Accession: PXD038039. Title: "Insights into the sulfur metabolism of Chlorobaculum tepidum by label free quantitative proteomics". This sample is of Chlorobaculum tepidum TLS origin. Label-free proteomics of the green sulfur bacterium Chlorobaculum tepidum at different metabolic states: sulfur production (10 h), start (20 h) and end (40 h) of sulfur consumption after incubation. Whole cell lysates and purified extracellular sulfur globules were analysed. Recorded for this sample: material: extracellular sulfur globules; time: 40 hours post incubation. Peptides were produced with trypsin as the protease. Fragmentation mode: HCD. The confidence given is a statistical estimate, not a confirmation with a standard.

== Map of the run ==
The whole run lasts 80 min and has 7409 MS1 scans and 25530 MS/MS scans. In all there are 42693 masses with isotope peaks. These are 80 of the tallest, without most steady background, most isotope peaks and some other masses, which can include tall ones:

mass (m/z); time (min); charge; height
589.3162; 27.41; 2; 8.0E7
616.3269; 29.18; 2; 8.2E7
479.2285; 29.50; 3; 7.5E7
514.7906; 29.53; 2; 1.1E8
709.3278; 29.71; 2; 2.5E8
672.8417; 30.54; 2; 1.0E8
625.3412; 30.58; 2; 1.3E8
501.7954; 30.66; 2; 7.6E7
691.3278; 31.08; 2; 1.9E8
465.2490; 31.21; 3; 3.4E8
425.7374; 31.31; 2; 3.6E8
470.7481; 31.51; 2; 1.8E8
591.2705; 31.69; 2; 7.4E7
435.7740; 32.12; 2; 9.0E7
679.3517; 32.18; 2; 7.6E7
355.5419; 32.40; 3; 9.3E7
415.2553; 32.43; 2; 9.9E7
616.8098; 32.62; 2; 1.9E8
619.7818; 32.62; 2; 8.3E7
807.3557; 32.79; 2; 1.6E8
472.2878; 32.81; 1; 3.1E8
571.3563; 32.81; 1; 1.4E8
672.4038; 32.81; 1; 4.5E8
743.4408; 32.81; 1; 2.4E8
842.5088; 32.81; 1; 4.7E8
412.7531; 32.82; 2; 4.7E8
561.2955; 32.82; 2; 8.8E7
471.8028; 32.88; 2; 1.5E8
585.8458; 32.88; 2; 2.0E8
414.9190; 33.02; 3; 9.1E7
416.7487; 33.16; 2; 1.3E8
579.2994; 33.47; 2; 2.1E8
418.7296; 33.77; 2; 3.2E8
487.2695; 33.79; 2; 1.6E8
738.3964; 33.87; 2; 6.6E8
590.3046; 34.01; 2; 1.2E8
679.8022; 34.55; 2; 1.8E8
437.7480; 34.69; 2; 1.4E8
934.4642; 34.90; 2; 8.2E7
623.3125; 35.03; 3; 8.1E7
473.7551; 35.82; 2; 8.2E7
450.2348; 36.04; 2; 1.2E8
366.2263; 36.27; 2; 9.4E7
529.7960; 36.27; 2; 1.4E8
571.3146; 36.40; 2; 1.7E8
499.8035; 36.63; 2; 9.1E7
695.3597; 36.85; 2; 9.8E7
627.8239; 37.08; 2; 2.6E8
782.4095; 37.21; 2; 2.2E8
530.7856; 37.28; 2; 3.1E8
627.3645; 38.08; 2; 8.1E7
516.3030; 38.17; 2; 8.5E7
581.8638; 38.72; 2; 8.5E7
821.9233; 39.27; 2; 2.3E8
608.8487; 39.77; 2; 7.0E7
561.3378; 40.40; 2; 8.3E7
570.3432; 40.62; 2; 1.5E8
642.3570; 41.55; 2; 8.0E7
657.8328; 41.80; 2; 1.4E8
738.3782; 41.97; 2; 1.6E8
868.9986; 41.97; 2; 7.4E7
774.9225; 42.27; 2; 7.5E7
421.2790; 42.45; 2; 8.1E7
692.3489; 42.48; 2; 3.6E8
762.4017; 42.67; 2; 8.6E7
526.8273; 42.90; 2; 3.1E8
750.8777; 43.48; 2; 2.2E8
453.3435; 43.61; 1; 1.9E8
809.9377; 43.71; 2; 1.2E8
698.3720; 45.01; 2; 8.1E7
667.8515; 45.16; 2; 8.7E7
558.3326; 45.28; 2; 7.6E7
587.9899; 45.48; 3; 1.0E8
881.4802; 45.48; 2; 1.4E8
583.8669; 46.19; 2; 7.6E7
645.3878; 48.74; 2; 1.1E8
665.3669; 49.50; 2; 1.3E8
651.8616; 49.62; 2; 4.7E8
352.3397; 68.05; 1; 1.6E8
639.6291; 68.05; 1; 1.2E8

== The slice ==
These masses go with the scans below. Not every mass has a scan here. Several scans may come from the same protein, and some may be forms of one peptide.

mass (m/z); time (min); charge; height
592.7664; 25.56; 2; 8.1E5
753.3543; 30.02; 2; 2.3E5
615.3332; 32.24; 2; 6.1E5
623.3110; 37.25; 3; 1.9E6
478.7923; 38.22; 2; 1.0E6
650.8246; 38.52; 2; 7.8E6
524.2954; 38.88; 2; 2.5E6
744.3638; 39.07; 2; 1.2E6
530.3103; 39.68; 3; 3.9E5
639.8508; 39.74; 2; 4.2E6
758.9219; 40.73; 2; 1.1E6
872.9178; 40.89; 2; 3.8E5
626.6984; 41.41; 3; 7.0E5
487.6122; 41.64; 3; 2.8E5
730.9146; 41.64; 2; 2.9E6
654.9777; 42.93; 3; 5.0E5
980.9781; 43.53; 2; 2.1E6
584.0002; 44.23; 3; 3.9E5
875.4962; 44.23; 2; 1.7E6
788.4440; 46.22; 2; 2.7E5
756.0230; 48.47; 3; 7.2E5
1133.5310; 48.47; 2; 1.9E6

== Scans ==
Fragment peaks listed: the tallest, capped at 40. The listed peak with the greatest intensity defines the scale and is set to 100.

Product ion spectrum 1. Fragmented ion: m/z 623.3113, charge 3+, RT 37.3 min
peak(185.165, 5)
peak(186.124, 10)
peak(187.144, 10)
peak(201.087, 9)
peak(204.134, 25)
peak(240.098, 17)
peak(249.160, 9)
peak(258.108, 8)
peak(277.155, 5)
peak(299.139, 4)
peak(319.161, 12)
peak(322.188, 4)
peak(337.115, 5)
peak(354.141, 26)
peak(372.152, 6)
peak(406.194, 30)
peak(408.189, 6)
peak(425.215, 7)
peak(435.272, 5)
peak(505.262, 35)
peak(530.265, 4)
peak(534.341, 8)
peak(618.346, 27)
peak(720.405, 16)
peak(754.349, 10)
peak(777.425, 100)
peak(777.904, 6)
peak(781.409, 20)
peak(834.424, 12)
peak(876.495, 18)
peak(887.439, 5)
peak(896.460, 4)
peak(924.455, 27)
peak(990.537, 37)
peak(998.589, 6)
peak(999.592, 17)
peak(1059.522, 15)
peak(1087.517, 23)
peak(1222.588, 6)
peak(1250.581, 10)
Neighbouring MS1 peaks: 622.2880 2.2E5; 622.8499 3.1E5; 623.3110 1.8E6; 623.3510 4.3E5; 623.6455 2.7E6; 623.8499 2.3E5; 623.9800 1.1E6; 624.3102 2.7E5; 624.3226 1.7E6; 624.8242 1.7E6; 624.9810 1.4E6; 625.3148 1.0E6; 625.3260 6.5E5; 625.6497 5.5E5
Assigned peaks:
204.134: y2
319.161: y3
406.194: y4
505.262: y5
618.346: y6
781.409: y7
834.424: y15(2+)
201.087: b2
754.349: b7
924.455: b9
1087.517: b10
1250.581: b11
186.124: y2-H2O
425.215: b8-H2O(2+)
896.460: a9
1059.522: a10
1222.588: a11
249.160: internal YI-CO
277.155: internal YI
Sequence: AENPRGELGYYIVSDGK
ID confidence: 99%
Also possible: none found

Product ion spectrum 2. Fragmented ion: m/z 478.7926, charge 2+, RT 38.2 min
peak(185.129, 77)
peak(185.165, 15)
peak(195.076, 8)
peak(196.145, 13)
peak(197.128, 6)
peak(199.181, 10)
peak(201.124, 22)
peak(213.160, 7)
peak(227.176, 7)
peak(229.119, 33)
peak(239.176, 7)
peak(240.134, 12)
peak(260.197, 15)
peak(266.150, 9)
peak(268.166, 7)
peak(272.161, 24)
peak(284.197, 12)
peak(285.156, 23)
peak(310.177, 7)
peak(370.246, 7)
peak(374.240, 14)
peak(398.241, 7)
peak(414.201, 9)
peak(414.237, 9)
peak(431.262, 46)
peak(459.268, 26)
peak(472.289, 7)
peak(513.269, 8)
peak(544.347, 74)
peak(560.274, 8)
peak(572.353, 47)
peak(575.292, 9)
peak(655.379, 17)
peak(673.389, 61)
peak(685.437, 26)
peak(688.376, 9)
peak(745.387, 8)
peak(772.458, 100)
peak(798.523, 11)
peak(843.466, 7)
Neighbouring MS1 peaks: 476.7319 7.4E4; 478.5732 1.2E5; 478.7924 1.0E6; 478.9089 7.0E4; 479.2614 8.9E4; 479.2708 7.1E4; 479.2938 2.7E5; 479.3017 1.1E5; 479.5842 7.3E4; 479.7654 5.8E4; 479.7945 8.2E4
Assigned peaks:
260.197: y2
374.240: y3
431.262: y4
544.347: y5
673.389: y6
772.458: y7
185.129: b2
284.197: b3
414.237: y4-NH3
655.379: y6-H2O
185.165: internal IV-CO
201.124: internal VE-CO
213.160: internal IV
229.119: internal VE
285.156: internal IGN
398.241: internal IGNL
414.201: internal EIGN
Sequence: AIVEIGNLK
ID confidence: 99%
Also possible: none found
Likely also present: SALILGQVR [z=2] - b3 272.161, y4 459.268, y5 572.353, y6 685.437, y7 798.523

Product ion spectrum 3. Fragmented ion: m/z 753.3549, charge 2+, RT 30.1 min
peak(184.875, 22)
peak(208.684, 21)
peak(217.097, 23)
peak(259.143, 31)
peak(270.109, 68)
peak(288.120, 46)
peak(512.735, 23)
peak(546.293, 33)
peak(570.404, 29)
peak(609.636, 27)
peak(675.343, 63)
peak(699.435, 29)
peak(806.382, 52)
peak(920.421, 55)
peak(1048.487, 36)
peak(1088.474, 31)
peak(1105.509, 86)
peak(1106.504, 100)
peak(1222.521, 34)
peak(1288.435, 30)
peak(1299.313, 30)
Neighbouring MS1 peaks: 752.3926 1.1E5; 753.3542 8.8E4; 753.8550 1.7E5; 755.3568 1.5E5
Assigned peaks:
675.343: y6
806.382: y7
920.421: y8
1048.487: y9
1105.509: y10
288.120: b3
1088.474: y10-NH3
270.109: b3-H2O
1106.504: y10 isotope
Sequence: ASEIGQNMGVQTDR
ID confidence: 90%
Also possible: none found

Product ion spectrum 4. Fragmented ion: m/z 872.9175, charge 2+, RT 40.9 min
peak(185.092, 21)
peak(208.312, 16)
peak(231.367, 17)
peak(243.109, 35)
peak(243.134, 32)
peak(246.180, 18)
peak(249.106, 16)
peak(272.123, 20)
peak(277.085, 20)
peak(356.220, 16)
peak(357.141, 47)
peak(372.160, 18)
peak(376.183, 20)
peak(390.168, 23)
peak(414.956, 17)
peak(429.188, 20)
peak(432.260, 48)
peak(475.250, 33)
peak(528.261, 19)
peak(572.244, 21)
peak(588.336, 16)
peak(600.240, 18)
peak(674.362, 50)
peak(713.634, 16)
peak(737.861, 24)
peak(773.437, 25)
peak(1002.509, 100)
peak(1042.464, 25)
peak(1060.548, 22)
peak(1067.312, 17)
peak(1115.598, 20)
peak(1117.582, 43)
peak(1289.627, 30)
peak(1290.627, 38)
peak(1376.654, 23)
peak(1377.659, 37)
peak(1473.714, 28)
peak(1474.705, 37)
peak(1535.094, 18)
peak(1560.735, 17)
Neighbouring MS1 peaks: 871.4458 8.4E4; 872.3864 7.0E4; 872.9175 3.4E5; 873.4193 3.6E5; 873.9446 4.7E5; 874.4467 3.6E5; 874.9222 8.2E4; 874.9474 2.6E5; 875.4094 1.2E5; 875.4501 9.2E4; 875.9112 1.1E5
Assigned peaks:
246.180: y2
432.260: y3
674.362: y5
773.437: y6
1060.548: y8
1117.582: y9
1289.627: y11
1376.654: y12
1473.714: y13
272.123: b3
357.141: internal PSGD
429.188: internal NQW
600.240: internal PSGDGW
1290.627: y11 isotope
1377.659: y12 isotope
1474.705: y13 isotope
Sequence: AAEPSGDGWTVNQWVK
ID confidence: 99%
Also possible: none found

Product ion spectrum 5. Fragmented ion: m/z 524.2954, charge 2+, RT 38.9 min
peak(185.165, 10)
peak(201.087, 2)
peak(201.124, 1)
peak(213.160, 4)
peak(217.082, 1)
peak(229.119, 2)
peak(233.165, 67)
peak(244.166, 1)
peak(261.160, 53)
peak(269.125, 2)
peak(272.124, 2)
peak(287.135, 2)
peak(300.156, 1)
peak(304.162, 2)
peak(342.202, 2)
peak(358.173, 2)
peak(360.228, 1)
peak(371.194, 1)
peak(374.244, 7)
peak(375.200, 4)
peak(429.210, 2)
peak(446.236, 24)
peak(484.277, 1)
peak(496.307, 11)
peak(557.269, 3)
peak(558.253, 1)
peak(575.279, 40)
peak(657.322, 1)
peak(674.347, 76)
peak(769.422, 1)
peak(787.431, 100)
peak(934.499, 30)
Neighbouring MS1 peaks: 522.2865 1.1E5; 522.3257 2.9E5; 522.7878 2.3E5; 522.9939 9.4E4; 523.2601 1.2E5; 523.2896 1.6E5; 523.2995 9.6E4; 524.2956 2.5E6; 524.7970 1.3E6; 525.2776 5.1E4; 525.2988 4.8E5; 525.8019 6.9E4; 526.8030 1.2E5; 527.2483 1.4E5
Assigned peaks:
304.162: y2
375.200: y3
446.236: y4
575.279: y5
674.347: y6
787.431: y7
934.499: y8
261.160: b2
374.244: b3
287.135: y2-NH3
358.173: y3-NH3
429.210: y4-NH3
557.269: y5-H2O
558.253: y5-NH3
657.322: y6-NH3
769.422: y7-H2O
233.165: a2
185.165: internal IV-CO
201.087: internal EA
201.124: internal VE-CO
213.160: internal IV
229.119: internal VE
272.124: internal EAA
300.156: internal VEA
342.202: internal IVE
360.228: internal FIV
371.194: internal VEAA
Sequence: IFIVEAAER
ID confidence: 99%
Also possible: none found

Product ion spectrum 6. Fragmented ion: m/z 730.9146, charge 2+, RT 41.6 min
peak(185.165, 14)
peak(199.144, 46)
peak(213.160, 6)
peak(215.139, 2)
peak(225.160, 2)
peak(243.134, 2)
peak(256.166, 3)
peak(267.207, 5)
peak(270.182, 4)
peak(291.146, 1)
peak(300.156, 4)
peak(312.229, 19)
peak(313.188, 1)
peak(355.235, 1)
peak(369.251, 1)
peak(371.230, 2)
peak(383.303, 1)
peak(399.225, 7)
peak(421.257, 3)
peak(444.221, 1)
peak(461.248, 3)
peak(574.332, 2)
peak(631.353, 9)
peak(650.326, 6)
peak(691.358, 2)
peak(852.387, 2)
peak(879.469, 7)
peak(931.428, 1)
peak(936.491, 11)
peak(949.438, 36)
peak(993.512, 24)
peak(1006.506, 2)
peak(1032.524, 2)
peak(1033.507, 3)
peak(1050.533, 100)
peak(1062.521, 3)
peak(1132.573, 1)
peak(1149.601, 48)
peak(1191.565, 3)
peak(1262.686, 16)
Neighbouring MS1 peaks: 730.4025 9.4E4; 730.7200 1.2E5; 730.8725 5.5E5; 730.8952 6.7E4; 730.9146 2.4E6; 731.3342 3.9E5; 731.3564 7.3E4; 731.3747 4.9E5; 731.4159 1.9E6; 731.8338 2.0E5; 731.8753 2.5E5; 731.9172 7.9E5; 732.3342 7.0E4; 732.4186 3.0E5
Assigned peaks:
461.248: y4
574.332: y5
631.353: y6
879.469: y8
936.491: y9
993.512: y10
1050.533: y11
1149.601: y12
1262.686: y13
199.144: b2
312.229: b3
444.221: y4-NH3
1032.524: y11-H2O
1033.507: y11-NH3
1132.573: y12-NH3
185.165: internal VI-CO
213.160: internal VI
270.182: internal IVG
369.251: internal VIVG
Sequence: VVIVGGGFTGLNTAR
ID confidence: 99%
Also possible: none found

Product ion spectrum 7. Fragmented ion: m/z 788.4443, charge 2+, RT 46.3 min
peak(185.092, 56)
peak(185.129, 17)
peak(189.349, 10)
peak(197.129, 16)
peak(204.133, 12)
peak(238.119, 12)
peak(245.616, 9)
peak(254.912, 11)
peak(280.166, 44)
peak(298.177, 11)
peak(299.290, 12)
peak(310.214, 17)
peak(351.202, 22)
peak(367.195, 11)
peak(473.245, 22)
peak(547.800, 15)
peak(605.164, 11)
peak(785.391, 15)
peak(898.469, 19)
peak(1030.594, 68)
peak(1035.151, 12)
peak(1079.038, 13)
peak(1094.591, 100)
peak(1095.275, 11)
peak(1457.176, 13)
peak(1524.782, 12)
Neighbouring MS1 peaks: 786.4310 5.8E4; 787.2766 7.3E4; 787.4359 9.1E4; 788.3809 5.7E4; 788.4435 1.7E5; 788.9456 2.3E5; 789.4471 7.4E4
Assigned peaks:
204.133: y2
367.195: y3
785.391: y7
898.469: y8
1094.591: y10
547.800: y10(2+)
185.129: b2
1030.594: y10-CH4SO
351.202: b4-H2O
280.166: internal PSI-H2O
298.177: internal PSI
310.214: internal IPV
Sequence: IAPSIPVILM(ox)TGYGK
ID confidence: 90%
Also possible: none found

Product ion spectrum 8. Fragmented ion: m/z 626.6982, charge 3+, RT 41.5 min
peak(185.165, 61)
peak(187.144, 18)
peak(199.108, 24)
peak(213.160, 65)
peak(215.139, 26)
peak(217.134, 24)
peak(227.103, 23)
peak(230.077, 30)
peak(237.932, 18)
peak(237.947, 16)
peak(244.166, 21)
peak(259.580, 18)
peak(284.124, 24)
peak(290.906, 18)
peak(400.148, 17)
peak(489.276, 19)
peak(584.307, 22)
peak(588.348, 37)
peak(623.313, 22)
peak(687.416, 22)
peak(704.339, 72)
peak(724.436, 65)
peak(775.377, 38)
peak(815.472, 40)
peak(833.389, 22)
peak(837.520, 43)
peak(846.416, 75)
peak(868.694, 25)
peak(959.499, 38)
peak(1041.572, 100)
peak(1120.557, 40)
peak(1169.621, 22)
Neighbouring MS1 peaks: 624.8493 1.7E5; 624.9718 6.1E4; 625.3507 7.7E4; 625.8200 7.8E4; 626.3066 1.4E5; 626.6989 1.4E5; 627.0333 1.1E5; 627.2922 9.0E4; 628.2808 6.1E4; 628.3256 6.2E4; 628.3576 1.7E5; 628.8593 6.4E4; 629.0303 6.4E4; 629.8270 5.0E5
Assigned peaks:
489.276: y5
588.348: y6
687.416: y7
815.472: y9
1041.572: y11
724.436: b8
837.520: b9
199.108: b2-NH3
284.124: internal PEG
Sequence: KSAAGPLVIPEGAVVVAGSR
ID confidence: 90%
Also possible: none found

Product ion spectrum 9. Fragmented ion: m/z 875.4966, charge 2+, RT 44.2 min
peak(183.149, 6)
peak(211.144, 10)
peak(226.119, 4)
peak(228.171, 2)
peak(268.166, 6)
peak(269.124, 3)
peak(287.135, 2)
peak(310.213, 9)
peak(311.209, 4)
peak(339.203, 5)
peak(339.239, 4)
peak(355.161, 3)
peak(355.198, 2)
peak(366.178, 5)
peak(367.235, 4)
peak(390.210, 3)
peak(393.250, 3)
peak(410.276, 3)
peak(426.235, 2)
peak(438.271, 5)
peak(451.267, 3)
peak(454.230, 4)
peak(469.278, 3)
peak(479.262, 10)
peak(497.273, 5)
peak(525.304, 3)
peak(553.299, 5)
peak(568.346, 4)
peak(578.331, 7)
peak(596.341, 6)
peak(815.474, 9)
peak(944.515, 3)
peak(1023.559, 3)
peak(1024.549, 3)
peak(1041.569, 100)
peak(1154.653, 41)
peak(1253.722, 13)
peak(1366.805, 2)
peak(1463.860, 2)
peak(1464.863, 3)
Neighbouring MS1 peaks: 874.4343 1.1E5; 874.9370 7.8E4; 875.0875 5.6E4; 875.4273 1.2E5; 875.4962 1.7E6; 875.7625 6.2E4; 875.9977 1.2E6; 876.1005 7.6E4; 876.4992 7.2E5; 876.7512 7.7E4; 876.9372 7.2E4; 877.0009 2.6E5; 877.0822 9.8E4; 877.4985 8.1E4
Against scan 8, this peptide measures about 128.09 Da lighter. The peaks in common include that scan's y9 and y11. Shifted by that mass: that scan's b8 to 596.341 (b7 here).
Assigned peaks:
390.210: y4
815.474: y9
944.515: y10
1041.569: y11
1154.653: y12
1253.722: y13
1366.805: y14
1463.860: y15
287.135: b4
497.273: b6
596.341: b7
1023.559: y11-H2O
1024.549: y11-NH3
269.124: b4-H2O
366.178: b5-H2O
479.262: b6-H2O
578.331: b7-H2O
469.278: a6
568.346: a7
183.149: internal PL-CO
211.144: internal PL
226.119: internal AGP
268.166: internal GPL
310.213: internal PLV
339.203: internal AGPL
355.161: internal PEGA
367.235: internal GPLV
454.230: internal PEGAV
553.299: internal PEGAVV
1464.863: y15 isotope
Sequence: SAAGPLVIPEGAVVVAGSR
ID confidence: 90%
Also possible: none found

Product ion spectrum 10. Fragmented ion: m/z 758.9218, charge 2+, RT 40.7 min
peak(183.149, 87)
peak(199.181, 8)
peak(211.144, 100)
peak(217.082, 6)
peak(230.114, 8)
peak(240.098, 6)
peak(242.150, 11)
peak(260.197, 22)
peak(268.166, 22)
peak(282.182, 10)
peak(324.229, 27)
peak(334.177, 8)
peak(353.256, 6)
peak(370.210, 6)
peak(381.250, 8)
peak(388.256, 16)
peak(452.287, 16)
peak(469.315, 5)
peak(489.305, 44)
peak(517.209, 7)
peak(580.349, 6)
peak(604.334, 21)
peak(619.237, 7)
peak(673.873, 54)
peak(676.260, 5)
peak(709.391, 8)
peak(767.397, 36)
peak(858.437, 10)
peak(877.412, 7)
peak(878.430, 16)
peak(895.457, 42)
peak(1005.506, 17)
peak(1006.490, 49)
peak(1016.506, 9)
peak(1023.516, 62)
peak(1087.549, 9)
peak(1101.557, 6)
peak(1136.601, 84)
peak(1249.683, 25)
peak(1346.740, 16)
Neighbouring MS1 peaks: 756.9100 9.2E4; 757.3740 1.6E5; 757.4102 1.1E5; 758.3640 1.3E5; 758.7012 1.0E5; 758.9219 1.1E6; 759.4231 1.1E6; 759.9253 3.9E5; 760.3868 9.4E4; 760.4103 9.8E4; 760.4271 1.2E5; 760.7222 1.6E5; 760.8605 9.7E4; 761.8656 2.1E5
Assigned peaks:
260.197: y2
388.256: y4
489.305: y5
604.334: y6
767.397: y7
895.457: y8
1023.516: y9
1136.601: y10
1249.683: y11
1346.740: y12
673.873: y12(2+)
709.391: y13(2+)
268.166: b3
381.250: b4
878.430: y8-NH3
1005.506: y9-H2O
1006.490: y9-NH3
353.256: a4
183.149: internal PL-CO
211.144: internal PL
217.082: internal DT
230.114: internal TGA
242.150: internal LQ
282.182: internal APL
324.229: internal PLL
370.210: internal LQQ
452.287: internal PLLQ
580.349: internal PLLQQ
Sequence: VAPLLQQYDTGALK
ID confidence: 99%
Also possible: none found

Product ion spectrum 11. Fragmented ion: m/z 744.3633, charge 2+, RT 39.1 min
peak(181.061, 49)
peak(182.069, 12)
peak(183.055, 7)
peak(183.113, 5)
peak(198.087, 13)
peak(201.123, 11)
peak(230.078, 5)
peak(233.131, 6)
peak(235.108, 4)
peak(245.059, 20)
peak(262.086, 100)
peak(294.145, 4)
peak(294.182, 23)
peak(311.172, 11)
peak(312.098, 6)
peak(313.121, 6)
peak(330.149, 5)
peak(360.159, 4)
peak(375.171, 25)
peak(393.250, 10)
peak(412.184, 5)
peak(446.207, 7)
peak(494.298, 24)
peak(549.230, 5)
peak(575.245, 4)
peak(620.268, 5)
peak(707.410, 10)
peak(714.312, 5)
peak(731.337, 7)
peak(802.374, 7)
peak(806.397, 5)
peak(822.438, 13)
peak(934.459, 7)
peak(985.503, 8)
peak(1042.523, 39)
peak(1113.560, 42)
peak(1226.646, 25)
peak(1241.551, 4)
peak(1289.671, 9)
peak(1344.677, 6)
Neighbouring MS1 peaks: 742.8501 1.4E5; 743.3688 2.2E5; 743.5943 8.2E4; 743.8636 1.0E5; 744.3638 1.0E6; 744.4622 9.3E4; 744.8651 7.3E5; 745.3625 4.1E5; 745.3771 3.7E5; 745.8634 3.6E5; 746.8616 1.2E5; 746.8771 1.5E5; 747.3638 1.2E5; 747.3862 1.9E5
Assigned peaks:
294.182: y2
393.250: y3
494.298: y4
707.410: y6
822.438: y7
985.503: y8
1042.523: y9
1113.560: y10
1226.646: y11
262.086: b2
375.171: b3
446.207: b4
198.087: b2-CH4SO
245.059: b2-NH3
311.172: b3-CH4SO
183.113: internal VT-H2O
201.123: internal VT
230.078: internal DN
Sequence: NM(ox)LAGYDNVTVFK
ID confidence: 99%
Also possible: none found

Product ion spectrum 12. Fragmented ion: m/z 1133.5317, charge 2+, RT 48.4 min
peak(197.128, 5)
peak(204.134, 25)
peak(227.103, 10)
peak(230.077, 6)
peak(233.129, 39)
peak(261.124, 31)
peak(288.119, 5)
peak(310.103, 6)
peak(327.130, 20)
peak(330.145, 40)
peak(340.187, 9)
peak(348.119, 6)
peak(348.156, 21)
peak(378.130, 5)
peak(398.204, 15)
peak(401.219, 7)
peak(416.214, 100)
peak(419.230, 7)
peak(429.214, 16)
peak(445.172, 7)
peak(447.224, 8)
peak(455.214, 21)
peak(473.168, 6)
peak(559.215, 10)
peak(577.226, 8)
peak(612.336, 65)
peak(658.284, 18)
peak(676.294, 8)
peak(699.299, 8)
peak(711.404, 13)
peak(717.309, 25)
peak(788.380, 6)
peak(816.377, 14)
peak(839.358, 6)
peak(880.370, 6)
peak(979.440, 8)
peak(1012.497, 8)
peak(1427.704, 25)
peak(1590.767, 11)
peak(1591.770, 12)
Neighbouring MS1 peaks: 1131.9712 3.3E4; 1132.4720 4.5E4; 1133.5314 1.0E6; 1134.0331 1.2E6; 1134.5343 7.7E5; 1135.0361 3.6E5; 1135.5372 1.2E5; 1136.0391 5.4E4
Assigned peaks:
204.134: y2
416.214: y4
612.336: y6
711.404: y7
1427.704: y13
1590.767: y14
230.077: b2
327.130: b3
577.226: b5
676.294: b6
839.358: b7
398.204: y4-H2O
310.103: b3-NH3
473.168: b4-NH3
559.215: b5-H2O
658.284: b6-H2O
197.128: internal VP
227.103: internal PE
233.129: internal PY-CO
261.124: internal PY
330.145: internal PYS-H2O
340.187: internal PEL
348.156: internal PYS
378.130: internal DFD
447.224: internal PYSV
455.214: internal PELD
717.309: internal PELDFD
1591.770: y14 isotope
Sequence: NDPYSVYPELDFDVPVPDGK
ID confidence: 90%
Also possible: none found

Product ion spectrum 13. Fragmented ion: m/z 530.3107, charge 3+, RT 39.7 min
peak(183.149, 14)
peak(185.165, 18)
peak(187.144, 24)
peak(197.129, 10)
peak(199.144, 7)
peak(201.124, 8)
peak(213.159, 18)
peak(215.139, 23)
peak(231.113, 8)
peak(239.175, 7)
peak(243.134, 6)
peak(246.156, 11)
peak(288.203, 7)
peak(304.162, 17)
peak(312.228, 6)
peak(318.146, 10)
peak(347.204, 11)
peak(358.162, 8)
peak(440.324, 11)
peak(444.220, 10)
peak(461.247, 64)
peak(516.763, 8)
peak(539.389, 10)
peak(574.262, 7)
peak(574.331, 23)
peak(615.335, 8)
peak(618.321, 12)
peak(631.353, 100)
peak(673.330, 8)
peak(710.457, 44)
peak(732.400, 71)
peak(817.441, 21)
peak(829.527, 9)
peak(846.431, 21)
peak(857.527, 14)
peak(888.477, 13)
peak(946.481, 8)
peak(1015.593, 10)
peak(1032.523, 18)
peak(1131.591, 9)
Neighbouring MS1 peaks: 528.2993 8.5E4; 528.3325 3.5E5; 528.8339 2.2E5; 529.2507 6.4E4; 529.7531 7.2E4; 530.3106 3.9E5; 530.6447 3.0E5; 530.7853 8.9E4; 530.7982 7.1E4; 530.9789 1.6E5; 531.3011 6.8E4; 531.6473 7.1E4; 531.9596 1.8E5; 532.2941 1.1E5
Compared with scan 6, the neutral mass is about 128.10 Da heavier. Recurring here: scan 6's y4, y5 and y6. Shifted by that mass: that scan's b3 to 440.324 (b4 here).
Assigned peaks:
246.156: y2
347.204: y3
461.247: y4
574.331: y5
631.353: y6
732.400: y7
440.324: b4
539.389: b5
710.457: b8
857.527: b9
1015.593: b11
444.220: y4-NH3
1032.523: y11-H2O
516.763: y11-H2O(2+)
1131.591: y12-H2O
829.527: a9
185.165: internal VI-CO
199.144: internal VV
213.159: internal VI
312.228: internal VVI
Sequence: KVVIVGGGFTGLNTAR
ID confidence: 99%
Also possible: none found

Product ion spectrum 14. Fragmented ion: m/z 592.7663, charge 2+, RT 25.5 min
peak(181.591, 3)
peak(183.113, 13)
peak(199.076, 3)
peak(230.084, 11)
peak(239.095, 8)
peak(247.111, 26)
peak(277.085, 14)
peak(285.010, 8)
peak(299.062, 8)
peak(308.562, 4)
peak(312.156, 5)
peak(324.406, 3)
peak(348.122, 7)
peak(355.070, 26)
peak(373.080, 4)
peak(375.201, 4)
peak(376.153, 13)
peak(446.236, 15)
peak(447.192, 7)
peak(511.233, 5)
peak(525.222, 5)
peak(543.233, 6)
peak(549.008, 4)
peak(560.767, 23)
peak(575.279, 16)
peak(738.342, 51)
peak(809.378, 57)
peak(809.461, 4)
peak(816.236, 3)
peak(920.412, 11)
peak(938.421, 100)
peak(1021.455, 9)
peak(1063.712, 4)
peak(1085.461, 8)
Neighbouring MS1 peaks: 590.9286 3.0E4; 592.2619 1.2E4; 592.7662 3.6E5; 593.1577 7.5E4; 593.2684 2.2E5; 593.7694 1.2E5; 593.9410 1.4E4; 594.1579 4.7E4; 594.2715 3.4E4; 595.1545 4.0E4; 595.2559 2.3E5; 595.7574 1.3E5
Assigned peaks:
375.201: y3
446.236: y4
575.279: y5
738.342: y6
809.378: y7
938.421: y8
1085.461: y9
543.233: y9(2+)
247.111: b2
376.153: b3
447.192: b4
920.412: y8-H2O
1021.455: y9-CH4SO
511.233: y9-CH4SO(2+)
183.113: b2-CH4SO
312.156: b3-CH4SO
560.767: prec-CH4SO(2+)
277.085: internal M(ox)E
348.122: internal M(ox)EA
Sequence: VM(ox)EAYEAAER
ID confidence: 99%
Also possible: none found

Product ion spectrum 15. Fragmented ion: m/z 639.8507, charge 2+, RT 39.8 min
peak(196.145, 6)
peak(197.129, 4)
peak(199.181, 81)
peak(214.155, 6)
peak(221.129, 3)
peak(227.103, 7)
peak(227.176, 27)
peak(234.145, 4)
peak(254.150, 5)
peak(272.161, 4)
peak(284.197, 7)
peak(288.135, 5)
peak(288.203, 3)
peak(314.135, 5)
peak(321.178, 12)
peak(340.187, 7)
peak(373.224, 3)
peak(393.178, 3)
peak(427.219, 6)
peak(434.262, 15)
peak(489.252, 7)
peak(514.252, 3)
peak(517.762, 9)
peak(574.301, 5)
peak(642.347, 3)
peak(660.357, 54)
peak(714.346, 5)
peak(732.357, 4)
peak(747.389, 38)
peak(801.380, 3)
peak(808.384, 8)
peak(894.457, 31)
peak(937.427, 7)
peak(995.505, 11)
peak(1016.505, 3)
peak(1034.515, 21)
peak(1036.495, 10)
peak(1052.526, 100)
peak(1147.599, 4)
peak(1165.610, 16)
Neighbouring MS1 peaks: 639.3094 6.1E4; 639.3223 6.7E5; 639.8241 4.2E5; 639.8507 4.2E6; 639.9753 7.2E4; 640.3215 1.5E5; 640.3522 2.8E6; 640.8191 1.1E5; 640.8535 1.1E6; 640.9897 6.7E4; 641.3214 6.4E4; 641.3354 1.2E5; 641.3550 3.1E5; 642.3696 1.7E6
Assigned peaks:
234.145: y2
321.178: y3
434.262: y4
660.357: y6
747.389: y7
894.457: y8
995.505: y9
1052.526: y10
1165.610: y11
227.176: b2
284.197: b3
642.347: y6-H2O
489.252: y9-H2O(2+)
1034.515: y10-H2O
517.762: y10-H2O(2+)
1147.599: y11-H2O
574.301: y11-H2O(2+)
199.181: a2
227.103: internal PE
254.150: internal LGT-H2O
272.161: internal LGT
314.135: internal SPE
340.187: internal PEL
393.178: internal GTFS
427.219: internal SPEL
514.252: internal PELSS
Sequence: ILGTFSPELSSK
ID confidence: 99%
Also possible: none found

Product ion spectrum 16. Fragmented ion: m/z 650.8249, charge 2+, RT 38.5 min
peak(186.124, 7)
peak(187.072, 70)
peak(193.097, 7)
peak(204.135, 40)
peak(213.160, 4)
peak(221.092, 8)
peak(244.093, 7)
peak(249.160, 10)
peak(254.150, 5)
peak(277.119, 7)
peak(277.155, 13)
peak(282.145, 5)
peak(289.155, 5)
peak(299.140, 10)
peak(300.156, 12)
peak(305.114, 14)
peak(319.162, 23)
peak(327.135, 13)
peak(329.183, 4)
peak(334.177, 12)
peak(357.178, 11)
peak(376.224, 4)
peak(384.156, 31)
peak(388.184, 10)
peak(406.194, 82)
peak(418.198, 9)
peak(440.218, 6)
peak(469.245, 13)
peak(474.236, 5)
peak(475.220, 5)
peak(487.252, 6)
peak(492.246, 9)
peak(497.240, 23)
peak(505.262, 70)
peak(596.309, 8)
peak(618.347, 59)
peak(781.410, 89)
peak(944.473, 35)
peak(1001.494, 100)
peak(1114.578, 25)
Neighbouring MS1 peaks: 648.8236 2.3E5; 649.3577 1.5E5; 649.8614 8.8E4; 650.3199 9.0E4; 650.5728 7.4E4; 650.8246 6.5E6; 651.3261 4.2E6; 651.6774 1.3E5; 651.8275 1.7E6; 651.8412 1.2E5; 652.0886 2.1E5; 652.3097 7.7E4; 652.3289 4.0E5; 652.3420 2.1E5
Against scan 1, this peptide measures about 567.28 Da lighter. Recurring here: scan 1's y2, y3, y4, y5, y6 and y7. Shifted by that mass: that scan's b7 to 187.072 (b2 here), b9 to 357.178 (b4 here).
Assigned peaks:
204.135: y2
319.162: y3
406.194: y4
505.262: y5
618.347: y6
781.410: y7
944.473: y8
1001.494: y9
1114.578: y10
187.072: b2
300.156: b3
357.178: b4
186.124: y2-H2O
388.184: y4-H2O
487.252: y5-H2O
492.246: y9-H2O(2+)
282.145: b3-H2O
329.183: a4
193.097: internal GY-CO
213.160: internal IV
221.092: internal GY
249.160: internal YI-CO
277.155: internal YI
299.140: internal YY-CO
327.135: internal YY
334.177: internal LGY
376.224: internal YIV
384.156: internal GYY
440.218: internal YYI
497.240: internal LGYY
Sequence: GELGYYIVSDGK
ID confidence: 99%
Also possible: none found

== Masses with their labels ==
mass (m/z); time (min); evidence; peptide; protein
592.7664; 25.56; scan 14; VM(ox)EAYEAAER; ndh
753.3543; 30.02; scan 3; ASEIGQNMGVQTDR; ndh
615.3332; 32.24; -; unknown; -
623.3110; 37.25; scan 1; AENPRGELGYYIVSDGK; nuoD
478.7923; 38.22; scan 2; AIVEIGNLK; ndh
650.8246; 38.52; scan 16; GELGYYIVSDGK; nuoD
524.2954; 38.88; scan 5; IFIVEAAER; ndh
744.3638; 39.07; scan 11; NM(ox)LAGYDNVTVFK; ndh
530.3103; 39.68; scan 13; KVVIVGGGFTGLNTAR; ndh
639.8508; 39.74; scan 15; ILGTFSPELSSK; ndh
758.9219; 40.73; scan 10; VAPLLQQYDTGALK; plsX
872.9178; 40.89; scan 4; AAEPSGDGWTVNQWVK; dapD
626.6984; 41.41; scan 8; KSAAGPLVIPEGAVVVAGSR; dapD
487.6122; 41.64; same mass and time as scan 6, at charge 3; VVIVGGGFTGLNTAR; ndh
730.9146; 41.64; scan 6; VVIVGGGFTGLNTAR; ndh
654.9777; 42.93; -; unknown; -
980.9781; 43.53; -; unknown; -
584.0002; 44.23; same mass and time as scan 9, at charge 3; SAAGPLVIPEGAVVVAGSR; dapD
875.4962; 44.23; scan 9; SAAGPLVIPEGAVVVAGSR; dapD
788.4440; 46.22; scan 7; IAPSIPVILM(ox)TGYGK; histidine kinase (Q8KAU2)
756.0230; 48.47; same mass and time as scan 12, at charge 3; NDPYSVYPELDFDVPVPDGK; nuoD
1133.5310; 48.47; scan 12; NDPYSVYPELDFDVPVPDGK; nuoD

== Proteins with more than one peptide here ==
- Scans 1, 12 and 16: 3 peptides of NADH-quinone oxidoreductase subunit D (nuoD, Q8KEC0). These scans cover residues 258-277 and 336-352 of its 400 residues.
- Scans 2, 3, 5, 6, 11, 13, 14 and 15: 8 peptides of NADH:ubiquinone reductase (non-electrogenic) (ndh, Q8KFF8). These scans cover residues 4-19, 63-75, 136-145, 196-216, 262-275 and 356-364 of its 430 residues.
- Scans 4, 8 and 9: 3 peptides of 2,3,4,5-tetrahydropyridine-2,6-dicarboxylate N-succinyltransferase (dapD, Q8KAA7). These scans cover residues 46-61 and 229-248 of its 286 residues.